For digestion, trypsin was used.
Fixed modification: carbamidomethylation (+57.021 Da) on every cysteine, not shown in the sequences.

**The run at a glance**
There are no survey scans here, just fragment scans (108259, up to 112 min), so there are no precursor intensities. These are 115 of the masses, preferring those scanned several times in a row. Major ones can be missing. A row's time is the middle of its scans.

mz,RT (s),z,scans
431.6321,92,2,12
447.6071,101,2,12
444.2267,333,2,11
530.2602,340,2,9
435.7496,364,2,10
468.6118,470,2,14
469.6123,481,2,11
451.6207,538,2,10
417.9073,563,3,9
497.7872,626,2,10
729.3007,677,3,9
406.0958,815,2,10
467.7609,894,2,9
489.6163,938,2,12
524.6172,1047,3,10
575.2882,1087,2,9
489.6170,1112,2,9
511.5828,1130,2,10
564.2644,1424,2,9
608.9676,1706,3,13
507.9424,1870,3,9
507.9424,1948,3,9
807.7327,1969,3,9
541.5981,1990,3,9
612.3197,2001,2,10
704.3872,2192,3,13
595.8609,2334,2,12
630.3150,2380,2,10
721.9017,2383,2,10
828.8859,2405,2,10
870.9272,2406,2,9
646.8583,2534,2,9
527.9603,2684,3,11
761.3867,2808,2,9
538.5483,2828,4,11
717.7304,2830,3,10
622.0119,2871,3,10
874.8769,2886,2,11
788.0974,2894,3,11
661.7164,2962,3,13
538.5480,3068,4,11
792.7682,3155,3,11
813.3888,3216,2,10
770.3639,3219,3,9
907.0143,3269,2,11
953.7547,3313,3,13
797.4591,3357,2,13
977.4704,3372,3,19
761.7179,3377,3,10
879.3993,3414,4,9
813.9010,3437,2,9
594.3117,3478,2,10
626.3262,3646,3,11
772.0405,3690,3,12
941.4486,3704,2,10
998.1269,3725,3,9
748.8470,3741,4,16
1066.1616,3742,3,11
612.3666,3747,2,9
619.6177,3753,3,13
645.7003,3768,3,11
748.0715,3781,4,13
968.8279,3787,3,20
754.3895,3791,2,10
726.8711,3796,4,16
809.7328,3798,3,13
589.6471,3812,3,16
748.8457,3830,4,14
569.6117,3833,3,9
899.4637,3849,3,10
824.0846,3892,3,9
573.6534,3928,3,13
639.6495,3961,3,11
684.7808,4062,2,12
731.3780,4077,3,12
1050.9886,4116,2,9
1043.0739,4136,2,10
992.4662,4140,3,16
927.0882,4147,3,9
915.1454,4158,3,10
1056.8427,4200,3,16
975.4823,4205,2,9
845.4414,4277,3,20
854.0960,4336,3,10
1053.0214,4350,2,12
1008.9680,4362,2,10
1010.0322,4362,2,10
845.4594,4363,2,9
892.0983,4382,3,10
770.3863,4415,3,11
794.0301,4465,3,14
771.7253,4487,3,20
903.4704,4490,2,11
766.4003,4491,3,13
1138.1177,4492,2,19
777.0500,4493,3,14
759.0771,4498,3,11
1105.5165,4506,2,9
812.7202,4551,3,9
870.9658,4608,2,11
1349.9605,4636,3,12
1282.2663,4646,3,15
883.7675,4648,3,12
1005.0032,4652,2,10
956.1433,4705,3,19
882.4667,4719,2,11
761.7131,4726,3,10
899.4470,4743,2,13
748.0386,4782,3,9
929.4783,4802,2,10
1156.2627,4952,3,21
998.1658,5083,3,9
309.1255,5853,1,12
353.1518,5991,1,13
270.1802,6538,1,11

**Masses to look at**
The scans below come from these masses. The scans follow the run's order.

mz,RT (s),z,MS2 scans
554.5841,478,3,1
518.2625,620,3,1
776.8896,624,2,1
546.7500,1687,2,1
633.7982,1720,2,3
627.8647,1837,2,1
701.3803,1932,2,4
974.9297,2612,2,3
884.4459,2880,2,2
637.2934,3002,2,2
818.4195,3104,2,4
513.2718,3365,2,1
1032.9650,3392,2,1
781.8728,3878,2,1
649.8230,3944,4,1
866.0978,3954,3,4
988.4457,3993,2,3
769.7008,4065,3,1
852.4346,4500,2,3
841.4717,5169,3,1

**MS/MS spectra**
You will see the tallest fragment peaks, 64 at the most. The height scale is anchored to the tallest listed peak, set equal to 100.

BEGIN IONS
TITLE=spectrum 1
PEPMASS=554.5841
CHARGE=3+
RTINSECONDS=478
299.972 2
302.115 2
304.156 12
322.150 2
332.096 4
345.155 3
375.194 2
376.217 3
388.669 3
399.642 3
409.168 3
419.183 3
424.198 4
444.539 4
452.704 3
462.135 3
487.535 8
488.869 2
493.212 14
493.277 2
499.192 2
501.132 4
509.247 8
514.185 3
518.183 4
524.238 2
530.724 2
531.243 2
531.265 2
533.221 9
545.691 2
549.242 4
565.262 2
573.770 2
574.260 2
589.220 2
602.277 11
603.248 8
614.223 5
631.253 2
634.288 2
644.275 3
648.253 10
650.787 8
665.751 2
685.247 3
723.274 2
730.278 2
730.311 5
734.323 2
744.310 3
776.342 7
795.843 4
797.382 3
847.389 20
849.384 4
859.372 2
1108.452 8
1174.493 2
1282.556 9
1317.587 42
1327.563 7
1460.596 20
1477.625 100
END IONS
Ranked matches: {"ALCNGEGIAKDNDER": "99%"}
Interpreted peaks:
- 304.156: y2 +ER
- 419.183: y3 +D
- 533.221: y4 +N
- 648.253: y5 +D
- 776.342: y6 +K
- 388.669: y6^2+
- 847.389: y7 +A
- 424.198: y7^2+
- 509.247: y9^2+ +GI
- 573.770: y10^2+ +E
- 602.277: y11^2+ +G
- 1317.587: y12 +N
- 1477.625: y13 +C
- 493.212: y13^3+
- 795.843: y14^2+ +L
- 345.155: b3 +ALC
- 565.262: b11^2+
- 744.310: b14^2+ +NDE
- 650.787: y12-NH3^2+
- 1460.596: y13-NH3
- 730.311: y13-H2O^2+
- 499.192: b5-NH3
- 685.247: b7-NH3
- 332.096: int. CNG

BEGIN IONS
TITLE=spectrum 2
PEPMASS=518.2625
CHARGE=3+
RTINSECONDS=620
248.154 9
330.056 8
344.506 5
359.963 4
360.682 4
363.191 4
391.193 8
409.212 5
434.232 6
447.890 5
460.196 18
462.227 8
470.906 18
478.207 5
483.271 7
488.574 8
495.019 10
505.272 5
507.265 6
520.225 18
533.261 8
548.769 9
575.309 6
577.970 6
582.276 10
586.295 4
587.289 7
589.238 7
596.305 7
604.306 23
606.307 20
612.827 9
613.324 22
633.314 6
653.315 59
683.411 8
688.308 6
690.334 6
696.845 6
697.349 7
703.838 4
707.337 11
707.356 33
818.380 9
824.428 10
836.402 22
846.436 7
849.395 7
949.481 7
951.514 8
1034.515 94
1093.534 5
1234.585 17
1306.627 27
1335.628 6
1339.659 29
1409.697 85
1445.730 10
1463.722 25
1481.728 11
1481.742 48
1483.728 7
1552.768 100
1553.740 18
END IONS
Ranked matches: {"AAADKFLETKDDTK": "99%"}
Interpreted peaks:
- 363.191: y3 +DTK
- 478.207: y4 +D
- 606.307: y5 +K
- 707.356: y6 +T
- 836.402: y7 +E
- 949.481: y8 +L
- 548.769: y9^2+ +F
- 612.827: y10^2+ +K
- 1339.659: y11 +D
- 470.906: y12^3+ +A
- 1481.742: y13 +A
- 604.306: b6
- 846.436: b8 +LE
- 653.315: b12^2+
- 703.838: b13^2+ +T
- 460.196: y4-H2O
- 690.334: y6-NH3
- 818.380: y7-H2O
- 696.845: y12-H2O^2+
- 697.349: y12-NH3^2+
- 1463.722: y13-H2O
- 586.295: b6-H2O
- 587.289: b6-NH3
- 391.193: int. DKF

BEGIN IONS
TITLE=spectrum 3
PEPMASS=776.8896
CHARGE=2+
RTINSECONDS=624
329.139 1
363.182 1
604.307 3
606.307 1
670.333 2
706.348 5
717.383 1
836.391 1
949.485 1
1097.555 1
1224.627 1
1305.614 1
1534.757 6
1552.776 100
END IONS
The same neutral mass as scan 2, at another charge and at about the same time. The peaks in common include that scan's b6, y3, y5, y7 and y8.
Ranked matches: {"AAADKFLETKDDTK": "90%"}
Interpreted peaks:
- 363.182: y3 +DTK
- 606.307: y5 +KD
- 836.391: y7 +ET
- 949.485: y8 +L
- 1224.627: y10 +KF
- 670.333: y11^2+ +D
- 329.139: b4
- 604.307: b6 +KF
- 717.383: b7 +L
- 1305.614: b12
- 1552.776: precursor

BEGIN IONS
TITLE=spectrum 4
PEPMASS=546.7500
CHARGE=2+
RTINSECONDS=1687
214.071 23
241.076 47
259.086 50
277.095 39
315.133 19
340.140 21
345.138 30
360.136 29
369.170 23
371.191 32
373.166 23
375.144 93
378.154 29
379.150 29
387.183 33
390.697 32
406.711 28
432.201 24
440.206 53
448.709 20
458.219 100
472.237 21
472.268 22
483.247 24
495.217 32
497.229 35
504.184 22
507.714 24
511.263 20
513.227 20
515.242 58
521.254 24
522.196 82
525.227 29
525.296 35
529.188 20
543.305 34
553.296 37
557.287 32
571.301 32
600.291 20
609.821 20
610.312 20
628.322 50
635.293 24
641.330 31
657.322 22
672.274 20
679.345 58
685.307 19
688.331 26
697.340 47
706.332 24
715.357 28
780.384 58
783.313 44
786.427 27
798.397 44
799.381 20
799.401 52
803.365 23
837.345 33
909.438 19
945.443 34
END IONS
Ranked matches: {"AAIDSLGSTEE": "99%"}
Interpreted peaks:
- 277.095: y2 +EE
- 378.154: y3 +T
- 522.196: y5 +GS
- 635.293: y6 +L
- 837.345: y8 +DS
- 371.191: b4
- 458.219: b5 +S
- 571.301: b6 +L
- 628.322: b7 +G
- 715.357: b8 +S
- 945.443: b10 +TE
- 259.086: y2-H2O
- 360.136: y3-H2O
- 504.184: y5-H2O
- 440.206: b5-H2O
- 553.296: b6-H2O
- 610.312: b7-H2O
- 697.340: b8-H2O
- 798.397: b9-H2O
- 543.305: a6
- 373.166: int. DSLG
- 387.183: int. AIDS

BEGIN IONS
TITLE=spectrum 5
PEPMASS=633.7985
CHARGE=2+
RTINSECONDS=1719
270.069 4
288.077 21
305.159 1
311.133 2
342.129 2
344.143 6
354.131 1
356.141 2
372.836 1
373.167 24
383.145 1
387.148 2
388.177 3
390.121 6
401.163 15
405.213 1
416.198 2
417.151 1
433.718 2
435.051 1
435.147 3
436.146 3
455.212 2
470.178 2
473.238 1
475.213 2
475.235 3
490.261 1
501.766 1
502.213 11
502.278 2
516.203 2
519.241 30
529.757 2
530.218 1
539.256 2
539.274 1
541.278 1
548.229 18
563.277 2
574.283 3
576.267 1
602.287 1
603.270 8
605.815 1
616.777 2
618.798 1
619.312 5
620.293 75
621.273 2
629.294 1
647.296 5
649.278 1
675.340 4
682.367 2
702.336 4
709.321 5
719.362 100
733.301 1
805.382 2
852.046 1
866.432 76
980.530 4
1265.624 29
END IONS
Ranked matches: {"GDDLFVTNTER": "99%"}
Interpreted peaks:
- 519.241: y4
- 620.293: y5 +T
- 719.362: y6 +V
- 866.432: y7 +F
- 433.718: y7^2+
- 490.261: y8^2+ +L
- 288.077: b3 +GDD
- 401.163: b4 +L
- 548.229: b5 +F
- 647.296: b6 +V
- 388.177: y3-NH3
- 602.287: y5-H2O
- 603.270: y5-NH3
- 702.336: y6-NH3
- 539.256: y9-NH3^2+
- 270.069: b3-H2O
- 530.218: b5-H2O
- 629.294: b6-H2O
- 373.167: a4
- 344.143: int. DDL

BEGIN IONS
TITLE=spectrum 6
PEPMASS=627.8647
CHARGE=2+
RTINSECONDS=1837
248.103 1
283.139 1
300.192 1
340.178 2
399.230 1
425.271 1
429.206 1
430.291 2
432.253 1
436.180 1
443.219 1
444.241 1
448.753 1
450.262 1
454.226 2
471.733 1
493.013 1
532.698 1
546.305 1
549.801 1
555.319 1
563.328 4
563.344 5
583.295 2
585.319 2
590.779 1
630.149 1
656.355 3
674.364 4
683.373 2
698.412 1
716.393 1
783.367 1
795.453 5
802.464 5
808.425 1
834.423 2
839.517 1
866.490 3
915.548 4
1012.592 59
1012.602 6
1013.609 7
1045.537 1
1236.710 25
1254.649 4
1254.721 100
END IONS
Ranked matches: {"ELPIKEDVIAK": "90%"}
Interpreted peaks:
- 674.364: y6
- 802.464: y7 +K
- 915.548: y8 +I
- 1012.602: y9 +P
- 563.344: y10^2+ +L
- 656.355: y6-H2O
- 546.305: b10-NH3^2+
- 1254.721: precursor
- 1013.609: y9 M+1

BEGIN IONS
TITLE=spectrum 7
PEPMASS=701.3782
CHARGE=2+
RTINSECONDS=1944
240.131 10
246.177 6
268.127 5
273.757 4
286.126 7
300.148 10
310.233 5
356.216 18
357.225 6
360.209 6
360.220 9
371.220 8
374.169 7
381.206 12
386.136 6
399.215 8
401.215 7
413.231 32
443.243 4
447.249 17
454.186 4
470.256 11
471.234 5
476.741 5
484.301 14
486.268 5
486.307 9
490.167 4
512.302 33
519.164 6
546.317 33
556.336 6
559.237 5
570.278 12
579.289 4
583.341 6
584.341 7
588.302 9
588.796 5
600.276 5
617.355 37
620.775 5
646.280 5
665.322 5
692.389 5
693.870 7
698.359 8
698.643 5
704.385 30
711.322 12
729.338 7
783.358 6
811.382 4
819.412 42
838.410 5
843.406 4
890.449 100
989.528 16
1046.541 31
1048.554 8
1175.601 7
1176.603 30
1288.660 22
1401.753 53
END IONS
Ranked matches: {"IIEGVADSAVSNVK": "99%"}
Interpreted peaks:
- 246.177: y2 +VK
- 360.220: y3 +N
- 447.249: y4 +S
- 546.317: y5 +V
- 617.355: y6 +A
- 704.385: y7 +S
- 819.412: y8 +D
- 890.449: y9 +A
- 989.528: y10 +V
- 1046.541: y11 +G
- 1175.601: y12 +E
- 588.302: y12^2+
- 1288.660: y13 +I
- 356.216: b3 +IIE
- 413.231: b4 +G
- 512.302: b5 +V
- 583.341: b6 +A
- 698.359: b7 +D
- 579.289: y12-H2O^2+
- 838.410: b9-H2O

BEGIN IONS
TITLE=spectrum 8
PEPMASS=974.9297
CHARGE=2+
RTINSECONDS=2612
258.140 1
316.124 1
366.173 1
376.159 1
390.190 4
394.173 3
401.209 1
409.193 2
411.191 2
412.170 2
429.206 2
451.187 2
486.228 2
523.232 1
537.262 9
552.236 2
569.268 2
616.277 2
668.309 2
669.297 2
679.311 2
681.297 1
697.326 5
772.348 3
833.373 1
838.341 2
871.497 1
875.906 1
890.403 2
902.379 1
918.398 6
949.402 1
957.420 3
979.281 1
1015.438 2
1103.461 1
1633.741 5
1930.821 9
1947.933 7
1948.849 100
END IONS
Ranked matches: {"GNGSIGTQGCVSYMFDQK": "90%"}
Interpreted peaks:
- 537.262: y4
- 668.309: y5 +M
- 918.398: y7 +SY
- 1633.741: y14
- 316.124: b4
- 429.206: b5 +I
- 486.228: b6 +G
- 772.348: b9 +TQG
- 258.140: y2-NH3
- 411.191: b5-H2O
- 569.268: b7-H2O
- 697.326: b8-H2O
- 401.209: a5
- 1948.849: precursor

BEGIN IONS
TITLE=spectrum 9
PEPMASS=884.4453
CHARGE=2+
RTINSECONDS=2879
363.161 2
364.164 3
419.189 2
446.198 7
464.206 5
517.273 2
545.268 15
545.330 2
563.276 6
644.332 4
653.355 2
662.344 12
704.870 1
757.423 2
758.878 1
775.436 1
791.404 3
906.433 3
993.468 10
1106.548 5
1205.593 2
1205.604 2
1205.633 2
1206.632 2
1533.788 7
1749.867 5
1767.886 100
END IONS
Ranked matches: {"AYQTVVLSDMDELRK": "99%"}
Interpreted peaks:
- 545.330: y4
- 791.404: y6 +MD
- 906.433: y7 +D
- 993.468: y8 +S
- 1106.548: y9 +L
- 1205.633: y10 +V
- 1533.788: y13 +QTV
- 363.161: b3 +AYQ
- 464.206: b4 +T
- 563.276: b5 +V
- 662.344: b6 +V
- 775.436: b7 +L
- 758.878: y13-NH3^2+
- 446.198: b4-H2O
- 545.268: b5-H2O
- 644.332: b6-H2O
- 757.423: b7-H2O
- 1767.886: precursor
- 1206.632: y10 M+1

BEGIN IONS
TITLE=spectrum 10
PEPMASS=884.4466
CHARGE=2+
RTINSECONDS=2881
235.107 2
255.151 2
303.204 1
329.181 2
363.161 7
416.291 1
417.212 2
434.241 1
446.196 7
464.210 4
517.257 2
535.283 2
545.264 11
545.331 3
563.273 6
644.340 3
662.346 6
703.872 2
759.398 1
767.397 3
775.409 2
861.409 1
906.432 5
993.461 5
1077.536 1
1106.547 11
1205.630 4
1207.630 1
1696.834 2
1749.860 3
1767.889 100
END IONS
Same precursor as scan 9 and at about the same time. Recurring here: scan 9's b4, b5, b6, y4, y7, y8, y9 and y10.
Ranked matches: {"AYQTVVLSDMDELRK": "99%"}
Interpreted peaks:
- 416.291: y3 +LRK
- 545.331: y4 +E
- 906.432: y7 +DMD
- 993.461: y8 +S
- 1106.547: y9 +L
- 1205.630: y10 +V
- 767.397: y13^2+ +QTV
- 1696.834: y14 +Y
- 235.107: b2 +AY
- 363.161: b3 +Q
- 464.210: b4 +T
- 563.273: b5 +V
- 662.346: b6 +V
- 446.196: b4-H2O
- 545.264: b5-H2O
- 644.340: b6-H2O
- 535.283: a5
- 1767.889: precursor
- 329.181: int. QTV

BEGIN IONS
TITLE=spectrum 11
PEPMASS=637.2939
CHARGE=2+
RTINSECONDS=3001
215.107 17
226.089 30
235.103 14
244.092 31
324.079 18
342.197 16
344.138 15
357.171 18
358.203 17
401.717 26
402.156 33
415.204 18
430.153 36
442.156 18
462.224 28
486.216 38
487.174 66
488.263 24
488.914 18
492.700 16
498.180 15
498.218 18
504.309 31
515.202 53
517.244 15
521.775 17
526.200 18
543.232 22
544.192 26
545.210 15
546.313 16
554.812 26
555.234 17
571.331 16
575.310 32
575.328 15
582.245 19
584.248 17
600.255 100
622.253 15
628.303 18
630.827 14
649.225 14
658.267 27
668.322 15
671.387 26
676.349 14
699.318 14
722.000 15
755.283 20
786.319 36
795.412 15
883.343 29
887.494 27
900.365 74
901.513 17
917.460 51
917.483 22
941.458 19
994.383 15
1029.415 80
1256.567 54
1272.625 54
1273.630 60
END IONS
Ranked matches: {"NQDEIGENELL": "99%"}
Interpreted peaks:
- 488.263: y4
- 487.174: b4
- 600.255: b5 +I
- 786.319: b7 +GE
- 900.365: b8 +N
- 1029.415: b9 +E
- 582.245: b5-H2O
- 883.343: b8-NH3
- 357.171: int. NEL
- 430.153: int. GENE
- 486.216: int. QDEI

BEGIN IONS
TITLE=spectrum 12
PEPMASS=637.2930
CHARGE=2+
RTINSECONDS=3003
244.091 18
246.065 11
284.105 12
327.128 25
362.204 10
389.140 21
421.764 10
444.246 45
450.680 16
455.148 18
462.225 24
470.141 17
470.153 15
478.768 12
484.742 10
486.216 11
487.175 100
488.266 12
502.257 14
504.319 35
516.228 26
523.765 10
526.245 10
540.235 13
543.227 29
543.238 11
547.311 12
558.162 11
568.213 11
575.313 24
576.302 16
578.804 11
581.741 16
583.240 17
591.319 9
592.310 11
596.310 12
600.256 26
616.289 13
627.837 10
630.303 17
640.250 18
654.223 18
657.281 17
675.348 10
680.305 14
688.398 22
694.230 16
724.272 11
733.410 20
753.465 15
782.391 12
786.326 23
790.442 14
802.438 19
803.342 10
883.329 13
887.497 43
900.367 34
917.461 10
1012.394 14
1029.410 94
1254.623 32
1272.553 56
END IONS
Same precursor as scan 11 and at about the same time. Recurring here: scan 11's b4, b5, b7, b8, b9 and y4.
Ranked matches: {"NQDEIGENELL": "99%"}
Interpreted peaks:
- 488.266: y4
- 487.175: b4
- 600.256: b5 +I
- 657.281: b6 +G
- 786.326: b7 +E
- 900.367: b8 +N
- 1029.410: b9 +E
- 470.153: b4-NH3
- 583.240: b5-NH3
- 640.250: b6-NH3
- 883.329: b8-NH3
- 1012.394: b9-NH3
- 486.216: int. QDEI

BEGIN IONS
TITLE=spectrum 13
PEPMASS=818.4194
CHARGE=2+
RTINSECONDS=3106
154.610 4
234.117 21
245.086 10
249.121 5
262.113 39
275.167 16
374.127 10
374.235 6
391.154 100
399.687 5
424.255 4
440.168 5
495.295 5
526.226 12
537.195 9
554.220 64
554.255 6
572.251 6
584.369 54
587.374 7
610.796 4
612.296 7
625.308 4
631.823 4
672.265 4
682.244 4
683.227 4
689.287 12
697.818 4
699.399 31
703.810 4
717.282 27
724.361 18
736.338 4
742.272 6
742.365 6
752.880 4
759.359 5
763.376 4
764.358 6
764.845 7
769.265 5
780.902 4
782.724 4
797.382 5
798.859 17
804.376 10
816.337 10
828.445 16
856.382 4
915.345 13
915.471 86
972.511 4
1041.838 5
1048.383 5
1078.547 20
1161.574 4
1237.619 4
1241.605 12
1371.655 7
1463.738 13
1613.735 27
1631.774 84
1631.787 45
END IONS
Ranked matches: unassigned

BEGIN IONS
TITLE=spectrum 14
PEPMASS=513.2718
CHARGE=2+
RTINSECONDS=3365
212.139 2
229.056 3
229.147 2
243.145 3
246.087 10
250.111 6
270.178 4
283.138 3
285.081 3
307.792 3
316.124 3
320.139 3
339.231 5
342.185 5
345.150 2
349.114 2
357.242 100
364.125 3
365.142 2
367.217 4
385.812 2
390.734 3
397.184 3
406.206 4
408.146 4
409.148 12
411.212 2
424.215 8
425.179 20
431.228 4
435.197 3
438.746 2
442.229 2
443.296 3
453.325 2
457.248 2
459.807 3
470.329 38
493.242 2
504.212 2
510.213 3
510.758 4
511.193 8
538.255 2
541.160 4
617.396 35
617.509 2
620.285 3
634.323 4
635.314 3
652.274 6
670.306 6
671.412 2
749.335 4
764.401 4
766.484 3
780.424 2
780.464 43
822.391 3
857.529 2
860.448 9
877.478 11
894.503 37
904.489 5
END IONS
Ranked matches: {"MNYFLPLK": "95%"}
Interpreted peaks:
- 357.242: y3 +PLK
- 470.329: y4 +L
- 617.396: y5 +F
- 780.464: y6 +Y
- 390.734: y6^2+
- 894.503: y7 +N
- 246.087: b2 +MN
- 409.148: b3 +Y
- 877.478: y7-NH3
- 652.274: b5-NH3
- 749.335: b6-NH3
- 425.179: int. NYF

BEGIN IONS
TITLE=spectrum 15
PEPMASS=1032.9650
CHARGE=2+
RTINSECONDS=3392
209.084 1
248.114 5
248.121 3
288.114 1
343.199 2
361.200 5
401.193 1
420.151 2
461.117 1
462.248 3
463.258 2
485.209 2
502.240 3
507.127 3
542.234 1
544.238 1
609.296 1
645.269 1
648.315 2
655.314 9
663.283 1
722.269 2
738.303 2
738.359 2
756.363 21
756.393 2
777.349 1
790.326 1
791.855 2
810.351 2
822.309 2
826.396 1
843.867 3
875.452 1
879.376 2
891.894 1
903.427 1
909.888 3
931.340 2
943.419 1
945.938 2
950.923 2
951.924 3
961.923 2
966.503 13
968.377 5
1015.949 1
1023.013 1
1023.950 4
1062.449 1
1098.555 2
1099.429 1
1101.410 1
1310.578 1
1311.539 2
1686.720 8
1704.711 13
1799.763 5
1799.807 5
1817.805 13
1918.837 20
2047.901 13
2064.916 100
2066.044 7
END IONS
Ranked matches: {"AFEHGITPIMCCGETLTQ": "99%"}
Interpreted peaks:
- 248.121: y2 +TQ
- 361.200: y3 +L
- 462.248: y4 +T
- 648.315: y6 +GE
- 968.377: y8 +CC
- 1099.429: y9 +M
- 485.209: b4
- 542.234: b5 +G
- 655.314: b6 +I
- 756.363: b7 +T
- 966.503: b9 +PI
- 1704.711: b15
- 1817.805: b16 +L
- 1918.837: b17 +T
- 343.199: y3-H2O
- 790.326: y7-H2O
- 738.359: b7-H2O
- 1686.720: b15-H2O
- 843.867: b15-H2O^2+
- 1799.807: b16-H2O
- 950.923: b17-H2O^2+
- 1023.950: precursor-H2O^2+
- 2064.916: precursor
- 507.127: int. CCGE

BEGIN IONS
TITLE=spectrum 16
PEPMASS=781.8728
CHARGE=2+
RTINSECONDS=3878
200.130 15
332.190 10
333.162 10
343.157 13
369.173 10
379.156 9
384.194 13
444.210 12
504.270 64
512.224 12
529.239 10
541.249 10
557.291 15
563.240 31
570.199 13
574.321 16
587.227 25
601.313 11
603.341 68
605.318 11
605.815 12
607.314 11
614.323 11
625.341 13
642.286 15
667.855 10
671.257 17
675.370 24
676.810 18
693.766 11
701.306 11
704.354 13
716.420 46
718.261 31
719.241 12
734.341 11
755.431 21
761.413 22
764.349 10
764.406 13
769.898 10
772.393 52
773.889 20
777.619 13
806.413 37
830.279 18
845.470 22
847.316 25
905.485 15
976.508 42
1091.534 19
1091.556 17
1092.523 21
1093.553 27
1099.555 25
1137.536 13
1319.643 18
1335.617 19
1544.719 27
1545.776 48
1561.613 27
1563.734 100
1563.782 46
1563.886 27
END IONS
Ranked matches: {"NIDEDMELVTDLR": "99%"}
Interpreted peaks:
- 504.270: y4
- 603.341: y5 +V
- 716.420: y6 +L
- 845.470: y7 +E
- 976.508: y8 +M
- 1091.534: y9 +D
- 1335.617: y11 +DE
- 343.157: b3 +NID
- 587.227: b5 +ED
- 718.261: b6 +M
- 847.316: b7 +E
- 570.199: b5-NH3
- 830.279: b7-NH3

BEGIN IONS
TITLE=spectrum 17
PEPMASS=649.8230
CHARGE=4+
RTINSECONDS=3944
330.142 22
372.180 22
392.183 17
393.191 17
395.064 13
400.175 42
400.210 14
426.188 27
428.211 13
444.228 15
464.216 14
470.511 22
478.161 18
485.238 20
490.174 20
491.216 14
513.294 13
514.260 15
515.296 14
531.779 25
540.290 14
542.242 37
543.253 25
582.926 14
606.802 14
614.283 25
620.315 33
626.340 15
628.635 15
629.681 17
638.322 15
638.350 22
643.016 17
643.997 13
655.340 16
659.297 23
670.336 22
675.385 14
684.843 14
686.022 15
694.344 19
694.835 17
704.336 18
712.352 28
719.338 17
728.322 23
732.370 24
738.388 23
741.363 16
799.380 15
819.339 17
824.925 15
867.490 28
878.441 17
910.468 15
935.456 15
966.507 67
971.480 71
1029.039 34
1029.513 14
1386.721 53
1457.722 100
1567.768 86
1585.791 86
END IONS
Ranked matches: {"AADAAAAIGEGLQAFCIPGSVADHRK": "90%"}
Interpreted peaks:
- 626.340: y5
- 966.507: y9
- 620.315: y11^2+ +CI
- 1386.721: y12 +F
- 1457.722: y13 +A
- 1585.791: y14 +Q
- 878.441: y16^2+ +GL
- 971.480: y18^2+ +GE
- 400.175: b5
- 655.340: b8 +AAI
- 712.352: b9 +G
- 531.779: y10-NH3^2+
- 684.843: y12-H2O^2+
- 1567.768: y14-H2O
- 694.344: b9-H2O
- 428.211: int. EGLQ

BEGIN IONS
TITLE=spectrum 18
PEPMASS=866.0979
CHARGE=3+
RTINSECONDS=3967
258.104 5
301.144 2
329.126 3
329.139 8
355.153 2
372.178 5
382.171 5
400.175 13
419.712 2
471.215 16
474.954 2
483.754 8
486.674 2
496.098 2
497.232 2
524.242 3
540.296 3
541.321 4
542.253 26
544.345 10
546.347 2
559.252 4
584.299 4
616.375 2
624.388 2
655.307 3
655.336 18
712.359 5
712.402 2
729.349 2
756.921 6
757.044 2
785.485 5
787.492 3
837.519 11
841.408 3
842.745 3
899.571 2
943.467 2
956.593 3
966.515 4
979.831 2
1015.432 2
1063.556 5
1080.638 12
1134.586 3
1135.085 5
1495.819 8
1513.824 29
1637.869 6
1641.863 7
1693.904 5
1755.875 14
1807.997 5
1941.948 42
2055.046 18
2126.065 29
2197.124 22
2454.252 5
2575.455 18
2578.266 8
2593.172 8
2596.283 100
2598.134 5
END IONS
The same neutral mass as scan 17, at another charge and at about the same time. Shared peaks include scan 17's b5, b8, b9 and y9.
Ranked matches: {"AADAAAAIGEGLQAFCIPGSVADHRK": "90%"}
Interpreted peaks:
- 966.515: y9
- 483.754: y9^2+
- 540.296: y10^2+ +I
- 1755.875: y16
- 1941.948: y18 +GE
- 2055.046: y19 +I
- 2126.065: y20 +A
- 1063.556: y20^2+
- 2197.124: y21 +A
- 1134.586: y22^2+ +A
- 2454.252: y24 +DA
- 258.104: b3 +AAD
- 329.139: b4 +A
- 400.175: b5 +A
- 471.215: b6 +A
- 542.253: b7 +A
- 655.336: b8 +I
- 712.359: b9 +G
- 841.408: b10 +E
- 382.171: b5-H2O
- 524.242: b7-H2O
- 2596.283: precursor
- 1135.085: y22^2+ M+1

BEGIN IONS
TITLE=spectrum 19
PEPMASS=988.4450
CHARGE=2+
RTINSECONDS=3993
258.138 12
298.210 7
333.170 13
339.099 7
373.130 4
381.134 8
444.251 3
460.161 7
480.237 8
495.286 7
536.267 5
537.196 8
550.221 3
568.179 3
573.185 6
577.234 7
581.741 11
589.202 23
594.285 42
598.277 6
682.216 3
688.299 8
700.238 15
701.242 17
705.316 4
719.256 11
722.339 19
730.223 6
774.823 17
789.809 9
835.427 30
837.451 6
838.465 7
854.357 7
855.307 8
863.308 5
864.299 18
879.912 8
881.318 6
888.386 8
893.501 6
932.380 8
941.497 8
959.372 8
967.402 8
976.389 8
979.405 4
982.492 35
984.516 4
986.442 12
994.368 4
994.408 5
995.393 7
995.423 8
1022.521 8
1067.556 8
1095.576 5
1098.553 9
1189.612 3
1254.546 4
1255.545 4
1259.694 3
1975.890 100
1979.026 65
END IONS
Ranked matches: {"ENEDTEYLFIQNFGEK": "99%"}
Interpreted peaks:
- 333.170: y3 +GEK
- 480.237: y4 +F
- 594.285: y5 +N
- 722.339: y6 +Q
- 835.427: y7 +I
- 982.492: y8 +F
- 1095.576: y9 +L
- 373.130: b3 +ENE
- 589.202: b5 +DT
- 881.318: b7 +EY
- 994.408: b8 +L
- 1254.546: b10 +FI
- 705.316: y6-NH3
- 700.238: b6-H2O
- 863.308: b7-H2O
- 864.299: b7-NH3
- 976.389: b8-H2O
- 460.161: int. NEDT
- 1255.545: b10 M+1

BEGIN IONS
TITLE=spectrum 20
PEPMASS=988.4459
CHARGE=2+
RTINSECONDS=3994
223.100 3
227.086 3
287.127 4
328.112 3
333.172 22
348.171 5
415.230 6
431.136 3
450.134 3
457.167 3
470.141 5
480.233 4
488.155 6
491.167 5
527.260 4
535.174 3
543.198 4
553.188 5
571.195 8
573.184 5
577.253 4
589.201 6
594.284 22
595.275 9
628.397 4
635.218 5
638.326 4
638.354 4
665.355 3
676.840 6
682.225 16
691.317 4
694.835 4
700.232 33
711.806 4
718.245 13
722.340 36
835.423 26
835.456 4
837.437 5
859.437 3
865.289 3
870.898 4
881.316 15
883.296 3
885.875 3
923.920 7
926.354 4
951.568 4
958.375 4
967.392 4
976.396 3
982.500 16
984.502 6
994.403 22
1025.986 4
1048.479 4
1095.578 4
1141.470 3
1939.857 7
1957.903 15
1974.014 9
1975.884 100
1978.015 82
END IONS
The same precursor as scan 19 and at about the same time. Shared peaks include that scan's b8, y3, y4, y5, y6, y7, y8 and y9.
Ranked matches: {"ENEDTEYLFIQNFGEK": "99%"}
Interpreted peaks:
- 333.172: y3 +GEK
- 480.233: y4 +F
- 594.284: y5 +N
- 722.340: y6 +Q
- 835.423: y7 +I
- 982.500: y8 +F
- 1095.578: y9 +L
- 923.920: y15^2+
- 488.155: b4
- 589.201: b5 +T
- 718.245: b6 +E
- 881.316: b7 +Y
- 994.403: b8 +L
- 1141.470: b9 +F
- 577.253: y5-NH3
- 470.141: b4-H2O
- 571.195: b5-H2O
- 700.232: b6-H2O
- 976.396: b8-H2O
- 1975.884: precursor

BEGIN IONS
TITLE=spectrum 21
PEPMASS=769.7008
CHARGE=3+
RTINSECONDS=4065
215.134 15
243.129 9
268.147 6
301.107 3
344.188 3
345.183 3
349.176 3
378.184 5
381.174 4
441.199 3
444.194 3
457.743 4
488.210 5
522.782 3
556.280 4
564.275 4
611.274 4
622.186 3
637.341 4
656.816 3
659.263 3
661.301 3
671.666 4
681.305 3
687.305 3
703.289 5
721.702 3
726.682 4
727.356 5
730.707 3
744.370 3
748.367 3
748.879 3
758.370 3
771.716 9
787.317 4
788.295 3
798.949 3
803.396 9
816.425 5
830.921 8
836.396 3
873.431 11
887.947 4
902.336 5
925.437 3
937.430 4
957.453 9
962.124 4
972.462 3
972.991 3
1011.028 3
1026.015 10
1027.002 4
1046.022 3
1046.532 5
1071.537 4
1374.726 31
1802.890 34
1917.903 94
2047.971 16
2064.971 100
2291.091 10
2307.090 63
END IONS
Ranked matches: {"ELFDGDQETIDKIDPMIAEK": "60%", "something else": "40%"}
Interpreted peaks:
- 803.396: y7
- 522.782: y9^2+ +KI
- 873.431: y15^2+
- 1802.890: y16 +G
- 1917.903: y17 +D
- 2064.971: y18 +F
- 243.129: b2 +EL
- 2047.971: y18-NH3
- 659.263: b6-H2O
- 787.317: b7-H2O
- 788.295: b7-NH3
- 687.305: b12-H2O^2+
- 972.462: b17-NH3^2+
- 2307.090: precursor

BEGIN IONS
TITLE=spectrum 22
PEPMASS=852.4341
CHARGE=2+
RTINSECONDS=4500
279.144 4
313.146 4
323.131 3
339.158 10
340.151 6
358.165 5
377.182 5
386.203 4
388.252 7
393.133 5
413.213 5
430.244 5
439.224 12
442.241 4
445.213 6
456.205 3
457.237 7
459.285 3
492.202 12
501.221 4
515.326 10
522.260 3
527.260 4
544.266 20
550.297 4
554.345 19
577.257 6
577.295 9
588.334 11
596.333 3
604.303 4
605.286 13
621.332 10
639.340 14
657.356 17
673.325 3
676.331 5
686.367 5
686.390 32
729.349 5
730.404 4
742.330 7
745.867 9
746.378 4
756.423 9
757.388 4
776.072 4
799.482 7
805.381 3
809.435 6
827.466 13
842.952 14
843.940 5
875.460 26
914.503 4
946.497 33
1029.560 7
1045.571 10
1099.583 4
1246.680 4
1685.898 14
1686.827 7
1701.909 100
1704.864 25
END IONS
Ranked matches: unassigned
Several fragments fit a peptide of similar m/z: AQGTVSLVAGMVEAIQK, 2+, precursor 851.46. Ions: b5 457.237, y5 588.334, b7 657.356, b8 756.423, b9 827.466, y8 875.460, y9 946.497, y10 1045.571

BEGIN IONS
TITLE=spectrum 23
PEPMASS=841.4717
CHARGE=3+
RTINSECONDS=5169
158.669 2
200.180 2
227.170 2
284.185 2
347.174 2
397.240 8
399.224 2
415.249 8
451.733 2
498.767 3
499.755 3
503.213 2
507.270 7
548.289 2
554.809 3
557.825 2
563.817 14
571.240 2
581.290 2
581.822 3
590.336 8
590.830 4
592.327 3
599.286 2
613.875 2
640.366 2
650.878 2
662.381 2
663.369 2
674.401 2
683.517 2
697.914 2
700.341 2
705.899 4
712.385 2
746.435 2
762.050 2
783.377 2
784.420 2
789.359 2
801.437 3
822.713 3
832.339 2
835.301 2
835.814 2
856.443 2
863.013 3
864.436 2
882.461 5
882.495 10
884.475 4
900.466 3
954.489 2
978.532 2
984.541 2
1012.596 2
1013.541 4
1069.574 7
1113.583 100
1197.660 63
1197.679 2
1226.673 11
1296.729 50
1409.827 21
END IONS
Ranked matches: none found

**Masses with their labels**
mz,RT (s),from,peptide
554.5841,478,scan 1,ALCNGEGIAKDNDER
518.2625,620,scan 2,AAADKFLETKDDTK
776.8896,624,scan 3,AAADKFLETKDDTK
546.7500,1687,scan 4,AAIDSLGSTEE
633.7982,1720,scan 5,GDDLFVTNTER
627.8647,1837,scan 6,ELPIKEDVIAK
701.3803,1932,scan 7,IIEGVADSAVSNVK
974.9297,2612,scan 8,GNGSIGTQGCVSYMFDQK
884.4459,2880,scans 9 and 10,AYQTVVLSDMDELRK
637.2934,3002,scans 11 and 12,NQDEIGENELL
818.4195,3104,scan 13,unknown
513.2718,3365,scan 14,MNYFLPLK
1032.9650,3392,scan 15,AFEHGITPIMCCGETLTQ
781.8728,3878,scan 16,NIDEDMELVTDLR
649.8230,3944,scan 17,AADAAAAIGEGLQAFCIPGSVADHRK
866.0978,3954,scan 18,AADAAAAIGEGLQAFCIPGSVADHRK
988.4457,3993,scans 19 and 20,ENEDTEYLFIQNFGEK
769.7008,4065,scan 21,ELFDGDQETIDKIDPMIAEK (uncertain)
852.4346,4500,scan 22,unknown
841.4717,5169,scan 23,unknown